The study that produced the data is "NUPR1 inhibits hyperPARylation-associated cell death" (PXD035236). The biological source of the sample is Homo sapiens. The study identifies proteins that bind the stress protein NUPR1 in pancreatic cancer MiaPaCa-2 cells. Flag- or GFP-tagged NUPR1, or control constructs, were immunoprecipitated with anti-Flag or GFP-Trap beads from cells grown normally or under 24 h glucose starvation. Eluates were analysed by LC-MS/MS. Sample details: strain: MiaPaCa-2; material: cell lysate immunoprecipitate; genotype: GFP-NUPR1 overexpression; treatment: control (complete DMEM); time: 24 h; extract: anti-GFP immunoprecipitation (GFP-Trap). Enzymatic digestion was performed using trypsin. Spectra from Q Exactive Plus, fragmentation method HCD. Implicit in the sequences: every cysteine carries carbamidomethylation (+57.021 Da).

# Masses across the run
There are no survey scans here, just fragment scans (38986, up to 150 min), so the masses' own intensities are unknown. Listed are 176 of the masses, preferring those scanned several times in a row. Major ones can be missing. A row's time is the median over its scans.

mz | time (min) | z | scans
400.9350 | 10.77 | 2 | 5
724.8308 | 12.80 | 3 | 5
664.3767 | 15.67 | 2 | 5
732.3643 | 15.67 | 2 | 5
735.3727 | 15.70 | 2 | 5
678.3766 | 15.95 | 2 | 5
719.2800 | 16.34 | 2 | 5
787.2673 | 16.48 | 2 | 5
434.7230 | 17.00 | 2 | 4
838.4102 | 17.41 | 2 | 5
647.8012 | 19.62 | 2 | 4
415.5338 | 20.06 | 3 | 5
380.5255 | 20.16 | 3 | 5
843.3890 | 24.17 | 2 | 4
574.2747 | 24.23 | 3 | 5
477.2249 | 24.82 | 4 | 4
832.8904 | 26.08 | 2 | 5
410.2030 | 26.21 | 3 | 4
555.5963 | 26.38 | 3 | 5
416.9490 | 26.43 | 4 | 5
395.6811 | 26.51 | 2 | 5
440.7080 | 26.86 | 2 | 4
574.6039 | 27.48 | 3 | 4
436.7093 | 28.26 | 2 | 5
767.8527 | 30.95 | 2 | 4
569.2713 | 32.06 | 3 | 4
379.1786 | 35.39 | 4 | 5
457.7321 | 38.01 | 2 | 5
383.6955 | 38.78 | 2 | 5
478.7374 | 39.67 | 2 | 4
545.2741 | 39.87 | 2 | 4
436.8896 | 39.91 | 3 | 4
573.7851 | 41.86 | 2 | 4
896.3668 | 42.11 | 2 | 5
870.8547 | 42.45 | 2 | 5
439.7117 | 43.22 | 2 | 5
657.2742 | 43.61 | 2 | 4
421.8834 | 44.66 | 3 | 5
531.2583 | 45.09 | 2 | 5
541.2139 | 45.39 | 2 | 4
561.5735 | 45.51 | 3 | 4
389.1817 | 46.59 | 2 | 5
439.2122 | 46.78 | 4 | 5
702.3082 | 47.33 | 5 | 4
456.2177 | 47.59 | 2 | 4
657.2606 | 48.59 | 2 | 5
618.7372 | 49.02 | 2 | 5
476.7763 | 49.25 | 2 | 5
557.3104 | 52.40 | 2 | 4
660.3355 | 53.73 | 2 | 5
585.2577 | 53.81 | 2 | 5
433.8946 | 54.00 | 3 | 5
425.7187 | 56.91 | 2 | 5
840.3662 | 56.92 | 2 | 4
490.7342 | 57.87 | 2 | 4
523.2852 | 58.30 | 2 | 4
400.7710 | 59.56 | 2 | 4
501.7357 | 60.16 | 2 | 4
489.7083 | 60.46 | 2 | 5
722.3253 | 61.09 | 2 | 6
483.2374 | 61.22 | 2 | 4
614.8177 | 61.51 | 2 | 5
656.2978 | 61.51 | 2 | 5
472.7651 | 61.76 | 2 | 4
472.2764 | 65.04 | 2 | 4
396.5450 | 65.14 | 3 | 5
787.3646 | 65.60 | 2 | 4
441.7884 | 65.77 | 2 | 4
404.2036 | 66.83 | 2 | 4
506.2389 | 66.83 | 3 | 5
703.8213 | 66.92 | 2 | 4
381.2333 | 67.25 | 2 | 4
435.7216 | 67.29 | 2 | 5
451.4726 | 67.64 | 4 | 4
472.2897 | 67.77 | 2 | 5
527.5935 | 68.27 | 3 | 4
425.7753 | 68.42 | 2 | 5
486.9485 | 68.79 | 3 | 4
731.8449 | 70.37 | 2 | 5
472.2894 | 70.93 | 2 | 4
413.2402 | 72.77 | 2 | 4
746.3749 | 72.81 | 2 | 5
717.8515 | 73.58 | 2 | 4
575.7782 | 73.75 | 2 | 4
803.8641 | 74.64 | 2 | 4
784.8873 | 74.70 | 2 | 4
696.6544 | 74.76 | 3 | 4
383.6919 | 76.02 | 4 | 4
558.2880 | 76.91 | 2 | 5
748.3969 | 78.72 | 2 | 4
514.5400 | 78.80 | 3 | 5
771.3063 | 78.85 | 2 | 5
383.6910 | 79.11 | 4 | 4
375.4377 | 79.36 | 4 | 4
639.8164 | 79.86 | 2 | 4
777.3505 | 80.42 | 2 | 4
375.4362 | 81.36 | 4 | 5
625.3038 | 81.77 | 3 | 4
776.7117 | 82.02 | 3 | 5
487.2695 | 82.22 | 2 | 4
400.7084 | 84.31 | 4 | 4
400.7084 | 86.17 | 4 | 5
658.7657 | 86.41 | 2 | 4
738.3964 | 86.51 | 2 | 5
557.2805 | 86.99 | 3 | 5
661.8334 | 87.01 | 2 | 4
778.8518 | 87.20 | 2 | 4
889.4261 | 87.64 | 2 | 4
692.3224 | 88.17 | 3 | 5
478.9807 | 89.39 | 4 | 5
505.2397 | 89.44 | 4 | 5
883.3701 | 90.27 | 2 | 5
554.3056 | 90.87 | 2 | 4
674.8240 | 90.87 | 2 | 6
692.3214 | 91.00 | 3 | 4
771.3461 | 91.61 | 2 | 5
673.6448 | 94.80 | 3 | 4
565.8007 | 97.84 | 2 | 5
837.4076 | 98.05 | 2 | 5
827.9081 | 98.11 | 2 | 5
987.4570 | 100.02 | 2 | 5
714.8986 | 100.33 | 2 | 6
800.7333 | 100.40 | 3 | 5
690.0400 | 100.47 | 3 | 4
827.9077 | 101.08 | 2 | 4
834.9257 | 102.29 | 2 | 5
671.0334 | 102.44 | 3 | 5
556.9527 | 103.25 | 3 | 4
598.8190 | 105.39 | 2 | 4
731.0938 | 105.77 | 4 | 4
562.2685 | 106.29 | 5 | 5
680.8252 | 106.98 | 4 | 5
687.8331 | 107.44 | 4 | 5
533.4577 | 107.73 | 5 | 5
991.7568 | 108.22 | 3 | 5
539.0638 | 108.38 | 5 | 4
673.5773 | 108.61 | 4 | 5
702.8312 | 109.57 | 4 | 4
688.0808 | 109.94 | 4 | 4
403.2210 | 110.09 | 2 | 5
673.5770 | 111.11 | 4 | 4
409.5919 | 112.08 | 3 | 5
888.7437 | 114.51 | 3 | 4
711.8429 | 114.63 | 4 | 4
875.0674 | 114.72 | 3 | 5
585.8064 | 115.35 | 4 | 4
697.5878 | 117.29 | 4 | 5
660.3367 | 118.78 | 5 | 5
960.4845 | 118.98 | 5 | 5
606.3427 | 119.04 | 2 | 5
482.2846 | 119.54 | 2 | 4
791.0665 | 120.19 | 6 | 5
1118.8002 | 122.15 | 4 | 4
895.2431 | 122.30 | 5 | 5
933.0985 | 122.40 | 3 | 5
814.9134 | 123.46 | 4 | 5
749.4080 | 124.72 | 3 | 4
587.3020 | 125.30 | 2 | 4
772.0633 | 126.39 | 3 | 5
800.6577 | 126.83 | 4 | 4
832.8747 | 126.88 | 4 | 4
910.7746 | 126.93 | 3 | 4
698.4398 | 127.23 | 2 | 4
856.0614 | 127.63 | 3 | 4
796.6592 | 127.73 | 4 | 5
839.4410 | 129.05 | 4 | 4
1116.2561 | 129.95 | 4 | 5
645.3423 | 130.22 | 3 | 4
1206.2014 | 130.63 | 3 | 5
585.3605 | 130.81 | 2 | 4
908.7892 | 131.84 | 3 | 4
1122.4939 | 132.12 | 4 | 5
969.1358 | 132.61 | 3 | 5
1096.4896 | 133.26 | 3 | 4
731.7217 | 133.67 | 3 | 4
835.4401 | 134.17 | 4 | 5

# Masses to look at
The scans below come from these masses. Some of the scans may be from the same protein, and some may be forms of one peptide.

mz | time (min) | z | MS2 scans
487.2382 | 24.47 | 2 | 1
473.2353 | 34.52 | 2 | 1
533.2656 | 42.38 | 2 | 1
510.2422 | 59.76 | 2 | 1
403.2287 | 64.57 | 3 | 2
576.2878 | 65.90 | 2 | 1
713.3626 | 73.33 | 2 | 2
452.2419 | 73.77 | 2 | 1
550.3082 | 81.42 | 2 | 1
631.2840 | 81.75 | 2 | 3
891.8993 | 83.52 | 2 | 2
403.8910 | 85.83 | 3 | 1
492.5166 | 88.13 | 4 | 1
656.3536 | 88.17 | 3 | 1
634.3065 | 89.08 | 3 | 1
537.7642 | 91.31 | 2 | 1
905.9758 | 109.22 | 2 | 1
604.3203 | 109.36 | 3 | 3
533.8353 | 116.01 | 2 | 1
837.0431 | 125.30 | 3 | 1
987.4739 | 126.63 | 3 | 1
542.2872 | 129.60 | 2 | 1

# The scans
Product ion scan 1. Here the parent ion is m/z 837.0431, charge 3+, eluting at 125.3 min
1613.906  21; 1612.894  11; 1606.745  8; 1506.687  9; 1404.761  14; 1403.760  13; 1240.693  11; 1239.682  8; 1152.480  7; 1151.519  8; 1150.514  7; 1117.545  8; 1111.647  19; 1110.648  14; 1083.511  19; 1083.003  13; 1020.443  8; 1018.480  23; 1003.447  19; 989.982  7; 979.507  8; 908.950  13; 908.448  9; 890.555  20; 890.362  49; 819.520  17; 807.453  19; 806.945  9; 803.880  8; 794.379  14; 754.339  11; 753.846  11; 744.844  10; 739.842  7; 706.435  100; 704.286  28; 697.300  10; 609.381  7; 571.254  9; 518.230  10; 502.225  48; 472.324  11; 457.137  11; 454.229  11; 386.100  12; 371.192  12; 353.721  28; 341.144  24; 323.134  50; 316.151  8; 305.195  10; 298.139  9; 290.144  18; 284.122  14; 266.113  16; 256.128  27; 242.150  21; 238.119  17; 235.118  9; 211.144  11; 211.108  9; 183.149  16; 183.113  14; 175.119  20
Match: LQEVPHEGPMCDLLWSDPDDR
Chance of being right: 99%
Fragment annotation:
1613.906  21 n/a; 1612.894  11 n/a; 1606.745  8 n/a; 1506.687  9 b_13+; 1404.761  14 n/a; 1403.760  13 n/a; 1240.693  11 n/a; 1239.682  8 n/a; 1152.480  7 n/a; 1151.519  8 n/a; 1150.514  7 n/a; 1117.545  8 n/a; 1111.647  19 n/a; 1110.648  14 n/a; 1083.511  19 n/a; 1083.003  13 n/a; 1020.443  8 y_17++; 1018.480  23 n/a; 1003.447  19 y_8+; 989.982  7 n/a; 979.507  8 n/a; 908.950  13 n/a; 908.448  9 n/a; 890.555  20 n/a; 890.362  49 y_7+; 819.520  17 n/a; 807.453  19 n/a; 806.945  9 n/a; 803.880  8 n/a; 794.379  14 n/a; 754.339  11 n/a; 753.846  11 b_13++; 744.844  10 b_13-H2O++; 739.842  7 n/a; 706.435  100 n/a; 704.286  28 y_6+; 697.300  10 b_12++; 609.381  7 n/a; 571.254  9 n/a; 518.230  10 n/a; 502.225  48 y_4+; 472.324  11 n/a; 457.137  11 n/a; 454.229  11 int QEVP; 386.100  12 n/a; 371.192  12 b_3+; 353.721  28 n/a; 341.144  24 n/a; 323.134  50 n/a; 316.151  8 n/a; 305.195  10 n/a; 298.139  9 n/a; 290.144  18 y_2+; 284.122  14 int EGP; 266.113  16 int EGP-H2O; 256.128  27 n/a; 242.150  21 b_2+; 238.119  17 n/a; 235.118  9 n/a; 211.144  11 n/a; 211.108  9 n/a; 183.149  16 n/a; 183.113  14 n/a; 175.119  20 y_1+

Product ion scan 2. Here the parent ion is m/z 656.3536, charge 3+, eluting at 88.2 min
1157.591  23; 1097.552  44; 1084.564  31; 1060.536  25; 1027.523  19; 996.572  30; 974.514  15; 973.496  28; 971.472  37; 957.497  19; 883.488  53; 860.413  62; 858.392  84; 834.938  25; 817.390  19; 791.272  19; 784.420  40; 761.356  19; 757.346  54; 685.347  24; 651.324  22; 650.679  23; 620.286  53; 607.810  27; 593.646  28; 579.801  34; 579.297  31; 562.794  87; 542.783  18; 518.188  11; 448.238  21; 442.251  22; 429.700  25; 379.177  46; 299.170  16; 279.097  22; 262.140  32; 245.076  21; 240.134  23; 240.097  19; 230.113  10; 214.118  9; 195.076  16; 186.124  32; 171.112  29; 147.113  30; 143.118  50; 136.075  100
Match: GLQKEEVVLLTHGDSVDK
Chance of being right: 99%
Fragment annotation:
1157.591  23 n/a; 1097.552  44 n/a; 1084.564  31 y_10+; 1060.536  25 n/a; 1027.523  19 n/a; 996.572  30 b_9+; 974.514  15 n/a; 973.496  28 n/a; 971.472  37 y_9+; 957.497  19 n/a; 883.488  53 b_8+; 860.413  62 n/a; 858.392  84 y_8+; 834.938  25 y_15++; 817.390  19 n/a; 791.272  19 n/a; 784.420  40 b_7+; 761.356  19 n/a; 757.346  54 y_7+; 685.347  24 b_6+; 651.324  22 n/a; 650.679  23 p-NH3+++; 620.286  53 y_6+; 607.810  27 n/a; 593.646  28 n/a; 579.801  34 n/a; 579.297  31 n/a; 562.794  87 n/a; 542.783  18 y_10++; 518.188  11 n/a; 448.238  21 y_4+; 442.251  22 b_8++; 429.700  25 y_8++; 379.177  46 y_7++; 299.170  16 b_3+; 279.097  22 n/a; 262.140  32 y_2+; 245.076  21 n/a; 240.134  23 n/a; 240.097  19 n/a; 230.113  10 n/a; 214.118  9 n/a; 195.076  16 n/a; 186.124  32 n/a; 171.112  29 b_2+; 147.113  30 y_1+; 143.118  50 a_2+; 136.075  100 n/a

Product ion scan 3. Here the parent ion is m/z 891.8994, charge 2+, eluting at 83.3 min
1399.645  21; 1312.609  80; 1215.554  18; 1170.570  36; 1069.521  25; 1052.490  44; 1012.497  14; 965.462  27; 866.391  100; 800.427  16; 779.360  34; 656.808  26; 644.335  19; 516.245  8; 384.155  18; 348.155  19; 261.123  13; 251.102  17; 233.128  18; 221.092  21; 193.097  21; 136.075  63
Match: GYYSPYSVSGSGSTAGSR
Chance of being right: 90%
Fragment annotation:
1399.645  21 y_15+; 1312.609  80 y_14+; 1215.554  18 y_13+; 1170.570  36 n/a; 1069.521  25 n/a; 1052.490  44 y_12+; 1012.497  14 n/a; 965.462  27 y_11+; 866.391  100 y_10+; 800.427  16 n/a; 779.360  34 y_9+; 656.808  26 y_14++; 644.335  19 n/a; 516.245  8 n/a; 384.155  18 b_3+; 348.155  19 int YSP; 261.123  13 int PY; 251.102  17 int YS; 233.128  18 int PY-CO; 221.092  21 b_2+; 193.097  21 a_2+; 136.075  63 imm(Y)

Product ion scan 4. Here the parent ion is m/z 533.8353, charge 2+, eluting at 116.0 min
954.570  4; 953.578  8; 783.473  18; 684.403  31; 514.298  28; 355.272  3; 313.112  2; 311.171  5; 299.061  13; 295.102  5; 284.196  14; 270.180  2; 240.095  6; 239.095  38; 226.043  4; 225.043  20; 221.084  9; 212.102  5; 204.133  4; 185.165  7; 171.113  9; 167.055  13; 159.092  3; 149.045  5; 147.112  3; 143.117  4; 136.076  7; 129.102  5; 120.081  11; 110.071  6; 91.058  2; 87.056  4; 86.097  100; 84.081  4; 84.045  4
Match: IGIVGLPNVGK
Chance of being right: 99%
Fragment annotation:
954.570  4 n/a; 953.578  8 y_10+; 783.473  18 y_8+; 684.403  31 y_7+; 514.298  28 y_5+; 355.272  3 n/a; 313.112  2 n/a; 311.171  5 int PNV; 299.061  13 n/a; 295.102  5 n/a; 284.196  14 b_3+; 270.180  2 int GIV; 240.095  6 n/a; 239.095  38 n/a; 226.043  4 n/a; 225.043  20 n/a; 221.084  9 n/a; 212.102  5 int PN; 204.133  4 y_2+; 185.165  7 n/a; 171.113  9 b_2+; 167.055  13 n/a; 159.092  3 n/a; 149.045  5 n/a; 147.112  3 y_1+; 143.117  4 a_2+; 136.076  7 n/a; 129.102  5 y_1-H2O+; 120.081  11 n/a; 110.071  6 n/a; 91.058  2 n/a; 87.056  4 imm(N); 86.097  100 imm(L/I); 84.081  4 imm(K-NH3); 84.045  4 n/a

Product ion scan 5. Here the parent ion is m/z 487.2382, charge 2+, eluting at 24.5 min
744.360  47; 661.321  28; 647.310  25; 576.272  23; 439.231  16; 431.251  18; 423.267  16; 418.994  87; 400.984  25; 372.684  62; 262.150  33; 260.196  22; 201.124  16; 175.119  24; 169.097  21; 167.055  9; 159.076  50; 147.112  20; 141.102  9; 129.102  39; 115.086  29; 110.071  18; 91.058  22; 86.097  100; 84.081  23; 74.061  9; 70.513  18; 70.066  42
Match: TGAPAQADSR
Chance of being right: 99%
Fragment annotation:
744.360  47 y_7+; 661.321  28 n/a; 647.310  25 y_6+; 576.272  23 y_5+; 439.231  16 n/a; 431.251  18 n/a; 423.267  16 n/a; 418.994  87 n/a; 400.984  25 n/a; 372.684  62 y_7++; 262.150  33 y_2+; 260.196  22 n/a; 201.124  16 n/a; 175.119  24 y_1+; 169.097  21 n/a; 167.055  9 n/a; 159.076  50 b_2+; 147.112  20 n/a; 141.102  9 n/a; 129.102  39 n/a; 115.086  29 n/a; 110.071  18 n/a; 91.058  22 n/a; 86.097  100 n/a; 84.081  23 n/a; 74.061  9 a_1+; 70.513  18 n/a; 70.066  42 imm(P)

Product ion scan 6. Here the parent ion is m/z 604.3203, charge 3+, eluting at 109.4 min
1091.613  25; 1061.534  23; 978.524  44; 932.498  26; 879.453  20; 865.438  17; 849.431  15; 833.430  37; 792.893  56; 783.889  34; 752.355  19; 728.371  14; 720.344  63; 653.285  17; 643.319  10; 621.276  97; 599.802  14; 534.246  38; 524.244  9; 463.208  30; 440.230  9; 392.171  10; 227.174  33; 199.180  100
Match: LIEGLSHEVIVSAACGR
Chance of being right: 99%
Fragment annotation:
1091.613  25 b_10+; 1061.534  23 y_10+; 978.524  44 b_9+; 932.498  26 y_9+; 879.453  20 b_8+; 865.438  17 n/a; 849.431  15 y_16++; 833.430  37 y_8+; 792.893  56 y_15++; 783.889  34 y_15-H2O++; 752.355  19 n/a; 728.371  14 y_14++; 720.344  63 y_7+; 653.285  17 n/a; 643.319  10 y_12++; 621.276  97 y_6+; 599.802  14 y_11++; 534.246  38 y_5+; 524.244  9 n/a; 463.208  30 y_4+; 440.230  9 b_8++; 392.171  10 y_3+; 227.174  33 b_2+; 199.180  100 a_2+

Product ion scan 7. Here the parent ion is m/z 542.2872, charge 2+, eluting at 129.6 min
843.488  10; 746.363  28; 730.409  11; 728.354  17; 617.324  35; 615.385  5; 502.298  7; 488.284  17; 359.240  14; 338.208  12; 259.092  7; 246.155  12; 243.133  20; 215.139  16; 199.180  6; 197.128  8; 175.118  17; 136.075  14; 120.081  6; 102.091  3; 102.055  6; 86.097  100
Match: (-17.03)-QLLEEELAR
Chance of being right: 99%
Fragment annotation:
843.488  10 n/a; 746.363  28 y_6+; 730.409  11 n/a; 728.354  17 y_6-H2O+; 617.324  35 y_5+; 615.385  5 n/a; 502.298  7 n/a; 488.284  17 y_4+; 359.240  14 y_3+; 338.208  12 b_3+; 259.092  7 int EE; 246.155  12 y_2+; 243.133  20 int LE; 215.139  16 int LE-CO; 199.180  6 n/a; 197.128  8 a_2+; 175.118  17 y_1+; 136.075  14 n/a; 120.081  6 n/a; 102.091  3 n/a; 102.055  6 imm(E); 86.097  100 imm(L/I)

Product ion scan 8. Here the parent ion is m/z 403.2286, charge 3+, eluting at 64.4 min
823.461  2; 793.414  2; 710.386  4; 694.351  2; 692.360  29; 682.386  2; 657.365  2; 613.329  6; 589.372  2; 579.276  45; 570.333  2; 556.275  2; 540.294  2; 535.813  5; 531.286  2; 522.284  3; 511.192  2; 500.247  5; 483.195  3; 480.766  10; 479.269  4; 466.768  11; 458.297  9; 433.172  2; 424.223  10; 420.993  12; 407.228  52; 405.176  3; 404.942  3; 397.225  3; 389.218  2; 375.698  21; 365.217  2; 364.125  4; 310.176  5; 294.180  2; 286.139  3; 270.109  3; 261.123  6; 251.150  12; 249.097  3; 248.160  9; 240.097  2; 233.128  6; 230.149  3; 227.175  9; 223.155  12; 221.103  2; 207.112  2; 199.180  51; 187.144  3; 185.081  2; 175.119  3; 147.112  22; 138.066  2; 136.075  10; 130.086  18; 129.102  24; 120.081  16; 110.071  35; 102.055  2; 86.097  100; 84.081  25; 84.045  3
Match: HLLDRDPLTK
Chance of being right: 90%
Fragment annotation:
823.461  2 n/a; 793.414  2 n/a; 710.386  4 n/a; 694.351  2 n/a; 692.360  29 n/a; 682.386  2 n/a; 657.365  2 n/a; 613.329  6 n/a; 589.372  2 n/a; 579.276  45 n/a; 570.333  2 n/a; 556.275  2 n/a; 540.294  2 n/a; 535.813  5 y_9++; 531.286  2 b_9++; 522.284  3 b_9-H2O++; 511.192  2 n/a; 500.247  5 int LDRD; 483.195  3 n/a; 480.766  10 b_8++; 479.269  4 n/a; 466.768  11 n/a; 458.297  9 y_4+; 433.172  2 n/a; 424.223  10 b_7++; 420.993  12 n/a; 407.228  52 n/a; 405.176  3 n/a; 404.942  3 n/a; 397.225  3 p-H2O+++; 389.218  2 n/a; 375.698  21 b_6++; 365.217  2 y_6++; 364.125  4 n/a; 310.176  5 n/a; 294.180  2 n/a; 286.139  3 n/a; 270.109  3 n/a; 261.123  6 n/a; 251.150  12 b_2+; 249.097  3 n/a; 248.160  9 y_2+; 240.097  2 n/a; 233.128  6 n/a; 230.149  3 y_2-H2O+; 227.175  9 int LL; 223.155  12 a_2+; 221.103  2 n/a; 207.112  2 n/a; 199.180  51 int LL-CO; 187.144  3 n/a; 185.081  2 n/a; 175.119  3 n/a; 147.112  22 y_1+; 138.066  2 n/a; 136.075  10 n/a; 130.086  18 y_1-NH3+; 129.102  24 y_1-H2O+; 120.081  16 n/a; 110.071  35 imm(H); 102.055  2 n/a; 86.097  100 imm(L/I); 84.081  25 imm(K-NH3); 84.045  3 n/a

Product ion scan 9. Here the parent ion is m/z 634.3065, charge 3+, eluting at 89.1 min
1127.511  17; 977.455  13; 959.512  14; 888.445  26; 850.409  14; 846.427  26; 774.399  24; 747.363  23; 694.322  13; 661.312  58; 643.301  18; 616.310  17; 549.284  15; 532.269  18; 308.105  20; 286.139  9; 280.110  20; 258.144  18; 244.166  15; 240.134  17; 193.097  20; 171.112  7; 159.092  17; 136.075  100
Match: EKLCYVGYNIEQEQK
Chance of being right: 99%
Fragment annotation:
1127.511  17 b_9+; 977.455  13 n/a; 959.512  14 n/a; 888.445  26 y_7+; 850.409  14 b_7+; 846.427  26 n/a; 774.399  24 y_6+; 747.363  23 n/a; 694.322  13 b_5+; 661.312  58 y_5+; 643.301  18 y_5-H2O+; 616.310  17 n/a; 549.284  15 n/a; 532.269  18 y_4+; 308.105  20 n/a; 286.139  9 n/a; 280.110  20 n/a; 258.144  18 b_2+; 244.166  15 n/a; 240.134  17 b_2-H2O+; 193.097  20 n/a; 171.112  7 n/a; 159.092  17 n/a; 136.075  100 imm(Y)

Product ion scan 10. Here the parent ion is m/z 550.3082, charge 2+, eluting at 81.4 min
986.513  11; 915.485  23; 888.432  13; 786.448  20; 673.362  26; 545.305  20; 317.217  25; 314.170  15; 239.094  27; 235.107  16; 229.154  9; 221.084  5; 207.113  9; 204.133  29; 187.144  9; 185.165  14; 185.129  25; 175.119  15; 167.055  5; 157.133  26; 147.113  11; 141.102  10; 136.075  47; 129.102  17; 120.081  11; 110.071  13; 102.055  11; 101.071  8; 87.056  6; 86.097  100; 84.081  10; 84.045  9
Match: LAELQEQLR
Chance of being right: 99%
Fragment annotation:
986.513  11 n/a; 915.485  23 y_7+; 888.432  13 n/a; 786.448  20 y_6+; 673.362  26 y_5+; 545.305  20 y_4+; 317.217  25 n/a; 314.170  15 b_3+; 239.094  27 n/a; 235.107  16 n/a; 229.154  9 n/a; 221.084  5 n/a; 207.113  9 n/a; 204.133  29 n/a; 187.144  9 n/a; 185.165  14 n/a; 185.129  25 b_2+; 175.119  15 y_1+; 167.055  5 n/a; 157.133  26 a_2+; 147.113  11 n/a; 141.102  10 n/a; 136.075  47 n/a; 129.102  17 n/a; 120.081  11 n/a; 110.071  13 n/a; 102.055  11 imm(E); 101.071  8 imm(Q); 87.056  6 n/a; 86.097  100 imm(L/I); 84.081  10 n/a; 84.045  9 imm(E-H2O)

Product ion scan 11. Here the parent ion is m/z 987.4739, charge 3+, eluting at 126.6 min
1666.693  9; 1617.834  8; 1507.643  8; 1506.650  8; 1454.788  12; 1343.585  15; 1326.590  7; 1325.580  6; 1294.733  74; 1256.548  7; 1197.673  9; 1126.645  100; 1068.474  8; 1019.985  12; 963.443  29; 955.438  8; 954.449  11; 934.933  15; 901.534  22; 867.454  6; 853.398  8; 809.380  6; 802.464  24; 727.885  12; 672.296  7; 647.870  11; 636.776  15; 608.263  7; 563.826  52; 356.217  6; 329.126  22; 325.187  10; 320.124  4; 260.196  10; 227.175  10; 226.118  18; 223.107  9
Match: LLEGDGGPNTGGM(+15.99)GAYCPAPQVSNDLLLK
Chance of being right: 90%
Fragment annotation:
1666.693  9 b_17+; 1617.834  8 y_14+; 1507.643  8 b_16+ isotope; 1506.650  8 b_16+; 1454.788  12 n/a; 1343.585  15 b_15+; 1326.590  7 b_15-H2O+ isotope; 1325.580  6 b_15-H2O+; 1294.733  74 y_12+; 1256.548  7 n/a; 1197.673  9 y_11+; 1126.645  100 y_10+; 1068.474  8 n/a; 1019.985  12 n/a; 963.443  29 n/a; 955.438  8 n/a; 954.449  11 b_10+; 934.933  15 n/a; 901.534  22 y_8+; 867.454  6 n/a; 853.398  8 b_9+; 809.380  6 n/a; 802.464  24 y_7+; 727.885  12 y_13++; 672.296  7 n/a; 647.870  11 y_12++; 636.776  15 n/a; 608.263  7 n/a; 563.826  52 y_10++; 356.217  6 b_3+; 329.126  22 int CPA; 325.187  10 int PQV; 320.124  4 n/a; 260.196  10 y_2+; 227.175  10 b_2+; 226.118  18 int PQ; 223.107  9 n/a

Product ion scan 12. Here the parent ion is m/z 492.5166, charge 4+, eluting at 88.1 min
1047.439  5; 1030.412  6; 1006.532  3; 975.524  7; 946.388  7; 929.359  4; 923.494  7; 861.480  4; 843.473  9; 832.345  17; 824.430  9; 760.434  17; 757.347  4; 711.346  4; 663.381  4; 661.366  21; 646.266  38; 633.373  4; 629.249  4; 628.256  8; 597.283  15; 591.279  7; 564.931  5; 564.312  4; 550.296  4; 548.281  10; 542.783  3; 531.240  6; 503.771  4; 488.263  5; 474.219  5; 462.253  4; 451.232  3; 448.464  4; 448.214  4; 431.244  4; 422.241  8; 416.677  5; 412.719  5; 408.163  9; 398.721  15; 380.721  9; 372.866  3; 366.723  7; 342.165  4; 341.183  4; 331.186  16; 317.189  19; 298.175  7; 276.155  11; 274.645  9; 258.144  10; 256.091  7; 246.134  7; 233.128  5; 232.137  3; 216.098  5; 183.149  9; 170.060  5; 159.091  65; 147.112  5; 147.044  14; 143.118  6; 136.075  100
The same neutral mass as scan 2, at another charge and at about the same time. Shared peaks include that scan's y_1+, y_7+ and y_10++.
Match: GLQKEEVVLLTHGDSVDK
Chance of being right: 60%
Also possible: none of these (prob. 40%)
Fragment annotation:
1047.439  5 n/a; 1030.412  6 n/a; 1006.532  3 n/a; 975.524  7 n/a; 946.388  7 n/a; 929.359  4 n/a; 923.494  7 n/a; 861.480  4 n/a; 843.473  9 n/a; 832.345  17 n/a; 824.430  9 n/a; 760.434  17 n/a; 757.347  4 y_7+; 711.346  4 n/a; 663.381  4 n/a; 661.366  21 n/a; 646.266  38 n/a; 633.373  4 n/a; 629.249  4 n/a; 628.256  8 n/a; 597.283  15 n/a; 591.279  7 n/a; 564.931  5 n/a; 564.312  4 n/a; 550.296  4 n/a; 548.281  10 n/a; 542.783  3 y_10++; 531.240  6 n/a; 503.771  4 n/a; 488.263  5 p-NH3++++; 474.219  5 n/a; 462.253  4 n/a; 451.232  3 n/a; 448.464  4 n/a; 448.214  4 n/a; 431.244  4 n/a; 422.241  8 n/a; 416.677  5 n/a; 412.719  5 n/a; 408.163  9 n/a; 398.721  15 n/a; 380.721  9 n/a; 372.866  3 n/a; 366.723  7 n/a; 342.165  4 n/a; 341.183  4 n/a; 331.186  16 n/a; 317.189  19 n/a; 298.175  7 n/a; 276.155  11 n/a; 274.645  9 n/a; 258.144  10 n/a; 256.091  7 n/a; 246.134  7 n/a; 233.128  5 n/a; 232.137  3 n/a; 216.098  5 n/a; 183.149  9 n/a; 170.060  5 n/a; 159.091  65 n/a; 147.112  5 y_1+; 147.044  14 n/a; 143.118  6 a_2+; 136.075  100 n/a

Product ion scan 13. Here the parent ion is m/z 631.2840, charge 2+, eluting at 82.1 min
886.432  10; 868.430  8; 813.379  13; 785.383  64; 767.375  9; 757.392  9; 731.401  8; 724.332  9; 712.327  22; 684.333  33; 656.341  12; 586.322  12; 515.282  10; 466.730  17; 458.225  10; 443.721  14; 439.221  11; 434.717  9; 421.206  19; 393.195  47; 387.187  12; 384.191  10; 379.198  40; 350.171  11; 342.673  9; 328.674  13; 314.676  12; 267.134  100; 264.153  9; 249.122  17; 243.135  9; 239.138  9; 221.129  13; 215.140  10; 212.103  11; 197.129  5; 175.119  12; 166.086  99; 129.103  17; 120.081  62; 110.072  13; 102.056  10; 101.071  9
Match: unidentified

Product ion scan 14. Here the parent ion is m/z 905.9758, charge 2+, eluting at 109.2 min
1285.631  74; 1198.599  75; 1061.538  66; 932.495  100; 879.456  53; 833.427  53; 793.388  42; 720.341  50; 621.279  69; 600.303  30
The same neutral mass as scan 6, in a different charge state and at about the same time. The peaks in common include scan 6's b_8+, y_6+, y_7+, y_8+, y_9+ and y_10+.
Match: LIEGLSHEVIVSAACGR
Chance of being right: 90%
Fragment annotation:
1285.631  74 y_12+; 1198.599  75 y_11+; 1061.538  66 y_10+; 932.495  100 y_9+; 879.456  53 b_8+; 833.427  53 y_8+; 793.388  42 n/a; 720.341  50 y_7+; 621.279  69 y_6+; 600.303  30 n/a

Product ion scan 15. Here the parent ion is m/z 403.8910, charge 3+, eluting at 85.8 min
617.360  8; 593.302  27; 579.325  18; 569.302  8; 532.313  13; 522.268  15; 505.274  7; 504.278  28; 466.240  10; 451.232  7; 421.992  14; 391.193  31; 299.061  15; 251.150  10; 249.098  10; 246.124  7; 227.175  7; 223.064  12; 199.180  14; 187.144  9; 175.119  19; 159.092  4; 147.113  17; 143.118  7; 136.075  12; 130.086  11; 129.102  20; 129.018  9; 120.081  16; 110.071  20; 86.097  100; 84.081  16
Match: HLEAAALLSER
Chance of being right: 99%
Fragment annotation:
617.360  8 y_5+; 593.302  27 b_6+; 579.325  18 n/a; 569.302  8 n/a; 532.313  13 n/a; 522.268  15 b_5+; 505.274  7 n/a; 504.278  28 y_4+; 466.240  10 n/a; 451.232  7 b_4+; 421.992  14 n/a; 391.193  31 y_3+; 299.061  15 n/a; 251.150  10 b_2+; 249.098  10 n/a; 246.124  7 n/a; 227.175  7 int LL; 223.064  12 n/a; 199.180  14 int LL-CO; 187.144  9 n/a; 175.119  19 y_1+; 159.092  4 n/a; 147.113  17 n/a; 143.118  7 n/a; 136.075  12 n/a; 130.086  11 n/a; 129.102  20 n/a; 129.018  9 n/a; 120.081  16 n/a; 110.071  20 imm(H); 86.097  100 imm(L/I); 84.081  16 n/a

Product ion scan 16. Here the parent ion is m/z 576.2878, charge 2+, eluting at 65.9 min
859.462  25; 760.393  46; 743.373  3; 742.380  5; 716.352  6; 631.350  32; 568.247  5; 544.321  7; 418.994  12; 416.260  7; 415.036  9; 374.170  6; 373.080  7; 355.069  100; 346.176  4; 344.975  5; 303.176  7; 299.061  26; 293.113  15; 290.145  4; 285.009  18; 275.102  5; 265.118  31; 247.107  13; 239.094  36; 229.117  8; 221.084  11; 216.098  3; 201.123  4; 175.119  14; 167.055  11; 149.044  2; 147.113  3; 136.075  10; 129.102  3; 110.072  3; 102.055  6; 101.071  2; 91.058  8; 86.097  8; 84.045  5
Match: EYVESQLQR
Chance of being right: 99%
Fragment annotation:
859.462  25 y_7+; 760.393  46 y_6+; 743.373  3 y_6-NH3+; 742.380  5 y_6-H2O+; 716.352  6 n/a; 631.350  32 y_5+; 568.247  5 n/a; 544.321  7 y_4+; 418.994  12 n/a; 416.260  7 y_3+; 415.036  9 n/a; 374.170  6 b_3-H2O+; 373.080  7 n/a; 355.069  100 n/a; 346.176  4 n/a; 344.975  5 n/a; 303.176  7 y_2+; 299.061  26 n/a; 293.113  15 b_2+; 290.145  4 n/a; 285.009  18 n/a; 275.102  5 b_2-H2O+; 265.118  31 a_2+; 247.107  13 n/a; 239.094  36 n/a; 229.117  8 int VE; 221.084  11 n/a; 216.098  3 int SQ; 201.123  4 int VE-CO; 175.119  14 y_1+; 167.055  11 n/a; 149.044  2 n/a; 147.113  3 n/a; 136.075  10 imm(Y); 129.102  3 n/a; 110.072  3 n/a; 102.055  6 a_1+; 101.071  2 imm(Q); 91.058  8 n/a; 86.097  8 imm(L/I); 84.045  5 imm(E-H2O)

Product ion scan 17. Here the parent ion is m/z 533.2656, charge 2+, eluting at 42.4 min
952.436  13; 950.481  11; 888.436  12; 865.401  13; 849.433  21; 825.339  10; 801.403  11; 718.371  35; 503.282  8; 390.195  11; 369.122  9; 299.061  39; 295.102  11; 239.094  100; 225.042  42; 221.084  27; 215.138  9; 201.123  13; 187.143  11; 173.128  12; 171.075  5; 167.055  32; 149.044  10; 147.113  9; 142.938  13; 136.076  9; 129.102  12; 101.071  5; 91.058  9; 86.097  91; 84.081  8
Match: LSM(+15.99)SQLNEK
Chance of being right: 99%
Fragment annotation:
952.436  13 y_8+; 950.481  11 n/a; 888.436  12 y_8-CH4SO+; 865.401  13 y_7+; 849.433  21 n/a; 825.339  10 n/a; 801.403  11 y_7-CH4SO+; 718.371  35 y_6+; 503.282  8 y_4+; 390.195  11 y_3+; 369.122  9 n/a; 299.061  39 n/a; 295.102  11 n/a; 239.094  100 n/a; 225.042  42 n/a; 221.084  27 n/a; 215.138  9 n/a; 201.123  13 b_2+; 187.143  11 n/a; 173.128  12 a_2+; 171.075  5 n/a; 167.055  32 n/a; 149.044  10 n/a; 147.113  9 y_1+; 142.938  13 n/a; 136.076  9 n/a; 129.102  12 y_1-H2O+; 101.071  5 imm(Q); 91.058  9 n/a; 86.097  91 imm(L/I); 84.081  8 imm(K-NH3)

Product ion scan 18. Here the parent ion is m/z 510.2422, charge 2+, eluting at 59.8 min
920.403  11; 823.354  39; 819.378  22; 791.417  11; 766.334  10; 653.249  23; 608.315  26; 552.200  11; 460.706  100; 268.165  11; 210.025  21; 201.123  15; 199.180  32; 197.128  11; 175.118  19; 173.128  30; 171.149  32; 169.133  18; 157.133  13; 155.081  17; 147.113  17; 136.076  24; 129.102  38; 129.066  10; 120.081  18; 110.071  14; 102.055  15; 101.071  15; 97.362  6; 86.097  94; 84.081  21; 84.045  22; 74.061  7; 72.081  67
Match: VPGLTCCGR
Chance of being right: 99%
Fragment annotation:
920.403  11 y_8+; 823.354  39 y_7+; 819.378  22 n/a; 791.417  11 n/a; 766.334  10 y_6+; 653.249  23 y_5+; 608.315  26 n/a; 552.200  11 y_4+; 460.706  100 y_8++; 268.165  11 int PGL; 210.025  21 n/a; 201.123  15 n/a; 199.180  32 n/a; 197.128  11 b_2+; 175.118  19 y_1+; 173.128  30 n/a; 171.149  32 n/a; 169.133  18 a_2+; 157.133  13 n/a; 155.081  17 int PG; 147.113  17 n/a; 136.076  24 n/a; 129.102  38 n/a; 129.066  10 n/a; 120.081  18 n/a; 110.071  14 n/a; 102.055  15 n/a; 101.071  15 n/a; 97.362  6 n/a; 86.097  94 imm(L/I); 84.081  21 n/a; 84.045  22 n/a; 74.061  7 imm(T); 72.081  67 imm(V)

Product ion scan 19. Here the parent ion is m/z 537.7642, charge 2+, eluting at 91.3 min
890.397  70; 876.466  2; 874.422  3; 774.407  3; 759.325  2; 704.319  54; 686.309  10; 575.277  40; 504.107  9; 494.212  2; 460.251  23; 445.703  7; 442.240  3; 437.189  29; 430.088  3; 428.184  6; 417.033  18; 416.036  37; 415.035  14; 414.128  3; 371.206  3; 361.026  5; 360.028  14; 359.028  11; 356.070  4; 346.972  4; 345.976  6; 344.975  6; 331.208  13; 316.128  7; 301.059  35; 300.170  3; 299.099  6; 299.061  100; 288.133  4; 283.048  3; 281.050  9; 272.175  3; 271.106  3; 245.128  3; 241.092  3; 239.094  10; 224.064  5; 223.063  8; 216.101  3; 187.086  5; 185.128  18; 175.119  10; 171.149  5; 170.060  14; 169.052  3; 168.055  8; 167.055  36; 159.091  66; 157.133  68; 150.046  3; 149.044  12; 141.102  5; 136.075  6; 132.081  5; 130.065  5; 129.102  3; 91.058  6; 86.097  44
Match: ALWEDEGVR
Chance of being right: 99%
Fragment annotation:
890.397  70 y_7+; 876.466  2 n/a; 874.422  3 n/a; 774.407  3 n/a; 759.325  2 n/a; 704.319  54 y_6+; 686.309  10 y_6-H2O+; 575.277  40 y_5+; 504.107  9 n/a; 494.212  2 n/a; 460.251  23 y_4+; 445.703  7 y_7++; 442.240  3 y_4-H2O+; 437.189  29 y_7-NH3++; 430.088  3 n/a; 428.184  6 n/a; 417.033  18 n/a; 416.036  37 n/a; 415.035  14 n/a; 414.128  3 n/a; 371.206  3 b_3+; 361.026  5 n/a; 360.028  14 n/a; 359.028  11 n/a; 356.070  4 n/a; 346.972  4 n/a; 345.976  6 n/a; 344.975  6 n/a; 331.208  13 y_3+; 316.128  7 int WE; 301.059  35 n/a; 300.170  3 int LW; 299.099  6 n/a; 299.061  100 n/a; 288.133  4 int WE-CO; 283.048  3 n/a; 281.050  9 n/a; 272.175  3 int LW-CO; 271.106  3 n/a; 245.128  3 n/a; 241.092  3 n/a; 239.094  10 n/a; 224.064  5 n/a; 223.063  8 n/a; 216.101  3 n/a; 187.086  5 n/a; 185.128  18 b_2+; 175.119  10 y_1+; 171.149  5 n/a; 170.060  14 n/a; 169.052  3 n/a; 168.055  8 n/a; 167.055  36 n/a; 159.091  66 imm(W); 157.133  68 a_2+; 150.046  3 n/a; 149.044  12 n/a; 141.102  5 n/a; 136.075  6 n/a; 132.081  5 n/a; 130.065  5 n/a; 129.102  3 n/a; 91.058  6 n/a; 86.097  44 imm(L/I)

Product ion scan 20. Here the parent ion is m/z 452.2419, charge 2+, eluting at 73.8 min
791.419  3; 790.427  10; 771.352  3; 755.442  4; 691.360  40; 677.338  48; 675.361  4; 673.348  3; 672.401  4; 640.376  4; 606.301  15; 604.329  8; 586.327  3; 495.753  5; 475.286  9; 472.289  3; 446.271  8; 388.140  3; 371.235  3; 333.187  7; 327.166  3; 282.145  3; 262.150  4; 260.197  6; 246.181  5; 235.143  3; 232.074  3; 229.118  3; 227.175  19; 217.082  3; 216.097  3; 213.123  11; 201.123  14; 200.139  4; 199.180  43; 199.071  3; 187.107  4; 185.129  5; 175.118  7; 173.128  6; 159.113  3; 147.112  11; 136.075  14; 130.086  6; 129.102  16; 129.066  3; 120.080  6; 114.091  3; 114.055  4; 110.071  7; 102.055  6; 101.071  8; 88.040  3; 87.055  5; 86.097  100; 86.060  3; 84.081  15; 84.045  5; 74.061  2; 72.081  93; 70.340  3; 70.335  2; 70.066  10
Match: (+42.01)-AVSESQLK
Chance of being right: 99%
Fragment annotation:
791.419  3 n/a; 790.427  10 y_7+; 771.352  3 n/a; 755.442  4 n/a; 691.360  40 y_6+; 677.338  48 n/a; 675.361  4 n/a; 673.348  3 y_6-H2O+; 672.401  4 n/a; 640.376  4 n/a; 606.301  15 n/a; 604.329  8 y_5+; 586.327  3 n/a; 495.753  5 n/a; 475.286  9 y_4+; 472.289  3 n/a; 446.271  8 n/a; 388.140  3 n/a; 371.235  3 n/a; 333.187  7 n/a; 327.166  3 n/a; 282.145  3 b_3-H2O+; 262.150  4 n/a; 260.197  6 y_2+; 246.181  5 n/a; 235.143  3 n/a; 232.074  3 n/a; 229.118  3 n/a; 227.175  19 n/a; 217.082  3 int SE; 216.097  3 int SQ; 213.123  11 b_2+; 201.123  14 n/a; 200.139  4 n/a; 199.180  43 n/a; 199.071  3 int SE-H2O; 187.107  4 int VS; 185.129  5 a_2+; 175.118  7 n/a; 173.128  6 n/a; 159.113  3 int VS-CO; 147.112  11 y_1+; 136.075  14 n/a; 130.086  6 y_1-NH3+; 129.102  16 y_1-H2O+; 129.066  3 n/a; 120.080  6 n/a; 114.091  3 n/a; 114.055  4 b_1+; 110.071  7 n/a; 102.055  6 imm(E); 101.071  8 imm(Q); 88.040  3 n/a; 87.055  5 n/a; 86.097  100 imm(L/I); 86.060  3 a_1+; 84.081  15 imm(K-NH3); 84.045  5 imm(E-H2O); 74.061  2 n/a; 72.081  93 imm(V); 70.340  3 n/a; 70.335  2 n/a; 70.066  10 n/a

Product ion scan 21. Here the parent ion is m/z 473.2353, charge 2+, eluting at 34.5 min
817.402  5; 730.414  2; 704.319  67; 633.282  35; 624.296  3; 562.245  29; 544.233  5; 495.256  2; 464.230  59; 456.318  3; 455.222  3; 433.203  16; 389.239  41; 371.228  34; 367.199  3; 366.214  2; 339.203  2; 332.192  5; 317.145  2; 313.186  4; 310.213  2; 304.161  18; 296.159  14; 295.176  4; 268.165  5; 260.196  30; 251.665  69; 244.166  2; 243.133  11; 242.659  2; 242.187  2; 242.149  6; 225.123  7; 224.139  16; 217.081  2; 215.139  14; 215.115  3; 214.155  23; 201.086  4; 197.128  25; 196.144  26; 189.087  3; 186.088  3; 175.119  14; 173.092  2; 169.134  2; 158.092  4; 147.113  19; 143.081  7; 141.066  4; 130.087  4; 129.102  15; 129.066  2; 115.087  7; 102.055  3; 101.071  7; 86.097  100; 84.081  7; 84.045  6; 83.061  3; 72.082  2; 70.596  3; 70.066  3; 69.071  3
Match: QLAAEEER
Chance of being right: 99%
Fragment annotation:
817.402  5 y_7+; 730.414  2 n/a; 704.319  67 y_6+; 633.282  35 y_5+; 624.296  3 b_6-H2O+; 562.245  29 y_4+; 544.233  5 y_4-H2O+; 495.256  2 b_5-H2O+; 464.230  59 p-H2O++; 456.318  3 n/a; 455.222  3 n/a; 433.203  16 y_3+; 389.239  41 n/a; 371.228  34 n/a; 367.199  3 b_4-NH3+; 366.214  2 b_4-H2O+; 339.203  2 n/a; 332.192  5 n/a; 317.145  2 y_5++; 313.186  4 b_3+; 310.213  2 n/a; 304.161  18 y_2+; 296.159  14 b_3-NH3+; 295.176  4 b_3-H2O+; 268.165  5 n/a; 260.196  30 n/a; 251.665  69 n/a; 244.166  2 n/a; 243.133  11 n/a; 242.659  2 n/a; 242.187  2 n/a; 242.149  6 b_2+; 225.123  7 b_2-NH3+; 224.139  16 b_2-H2O+; 217.081  2 n/a; 215.139  14 n/a; 215.115  3 n/a; 214.155  23 a_2+; 201.086  4 int AE; 197.128  25 n/a; 196.144  26 n/a; 189.087  3 n/a; 186.088  3 n/a; 175.119  14 y_1+; 173.092  2 int AE-CO; 169.134  2 n/a; 158.092  4 y_1-NH3+; 147.113  19 n/a; 143.081  7 int AA; 141.066  4 n/a; 130.087  4 n/a; 129.102  15 n/a; 129.066  2 n/a; 115.087  7 int AA-CO; 102.055  3 imm(E); 101.071  7 a_1+; 86.097  100 imm(L/I); 84.081  7 n/a; 84.045  6 imm(E-H2O); 83.061  3 n/a; 72.082  2 n/a; 70.596  3 n/a; 70.066  3 n/a; 69.071  3 n/a

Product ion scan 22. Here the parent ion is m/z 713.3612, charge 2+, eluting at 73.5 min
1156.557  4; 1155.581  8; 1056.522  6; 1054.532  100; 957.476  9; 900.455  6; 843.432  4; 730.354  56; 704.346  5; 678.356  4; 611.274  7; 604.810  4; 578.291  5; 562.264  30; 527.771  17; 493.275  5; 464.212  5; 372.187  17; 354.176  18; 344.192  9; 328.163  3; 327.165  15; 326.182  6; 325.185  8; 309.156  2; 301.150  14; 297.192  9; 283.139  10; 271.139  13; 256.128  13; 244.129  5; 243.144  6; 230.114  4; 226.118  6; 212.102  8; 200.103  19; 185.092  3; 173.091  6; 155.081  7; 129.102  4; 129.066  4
Match: GAAATPGGLPAPCASK
Chance of being right: 99%
Fragment annotation:
1156.557  4 n/a; 1155.581  8 y_12+; 1056.522  6 n/a; 1054.532  100 y_11+; 957.476  9 y_10+; 900.455  6 y_9+; 843.432  4 y_8+; 730.354  56 y_7+; 704.346  5 n/a; 678.356  4 b_9-H2O+; 611.274  7 n/a; 604.810  4 y_13-H2O++; 578.291  5 y_12++; 562.264  30 y_5+; 527.771  17 y_11++; 493.275  5 int PGGLPA; 464.212  5 n/a; 372.187  17 b_5+; 354.176  18 b_5-H2O+; 344.192  9 a_5+; 328.163  3 n/a; 327.165  15 int ATPG; 326.182  6 n/a; 325.185  8 int PGGL; 309.156  2 n/a; 301.150  14 n/a; 297.192  9 n/a; 283.139  10 n/a; 271.139  13 b_4+; 256.128  13 int TPG; 244.129  5 int AAT; 243.144  6 a_4+; 230.114  4 n/a; 226.118  6 int AAT-H2O; 212.102  8 int PGG; 200.103  19 b_3+; 185.092  3 n/a; 173.091  6 int AT; 155.081  7 int PG; 129.102  4 y_1-H2O+; 129.066  4 b_2+

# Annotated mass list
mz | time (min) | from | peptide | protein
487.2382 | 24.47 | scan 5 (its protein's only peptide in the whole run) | TGAPAQADSR | BTF3 (rests on one peptide)
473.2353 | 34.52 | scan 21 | QLAAEEER | PLEC
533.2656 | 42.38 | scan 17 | LSM(+15.99)SQLNEK | DHX9
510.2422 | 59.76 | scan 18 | VPGLTCCGR | PLD2
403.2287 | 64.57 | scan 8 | HLLDRDPLTK | CPNE7
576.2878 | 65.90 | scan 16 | EYVESQLQR | TXNDC5
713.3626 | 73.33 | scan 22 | GAAATPGGLPAPCASK | CPNE7
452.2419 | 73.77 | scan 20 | (+42.01)-AVSESQLK | TSG101
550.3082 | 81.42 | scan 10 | LAELQEQLR | BRD2
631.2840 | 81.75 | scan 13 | unknown | -
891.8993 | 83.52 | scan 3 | GYYSPYSVSGSGSTAGSR | PLEC
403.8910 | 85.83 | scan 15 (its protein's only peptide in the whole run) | HLEAAALLSER | TRMT6 (rests on one peptide)
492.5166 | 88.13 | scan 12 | GLQKEEVVLLTHGDSVDK (uncertain) | GMPS, if the peptide is right
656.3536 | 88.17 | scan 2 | GLQKEEVVLLTHGDSVDK | GMPS
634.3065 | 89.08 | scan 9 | EKLCYVGYNIEQEQK | ACTR2
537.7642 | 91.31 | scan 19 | ALWEDEGVR | GNAS
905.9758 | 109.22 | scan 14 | LIEGLSHEVIVSAACGR | RCC2
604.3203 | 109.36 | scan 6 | LIEGLSHEVIVSAACGR | RCC2
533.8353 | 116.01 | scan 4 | IGIVGLPNVGK | OLA1
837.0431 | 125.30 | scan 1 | LQEVPHEGPMCDLLWSDPDDR | PPP2CA (or a close relative)
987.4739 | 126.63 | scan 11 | LLEGDGGPNTGGM(+15.99)GAYCPAPQVSNDLLLK | GART
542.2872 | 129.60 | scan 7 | (-17.03)-QLLEEELAR | PLEC

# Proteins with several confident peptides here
- Scans 3, 7 and 21: 3 peptides of Plectin (PLEC, Q15149). These scans cover residues 1867-1875, 2111-2118 and 4610-4627 of its 4684 residues.
- Scans 8 and 22: 2 peptides of Copine-7 (CPNE7, Q9UBL6). These scans cover residues 8-23 and 32-41 of its 633 residues.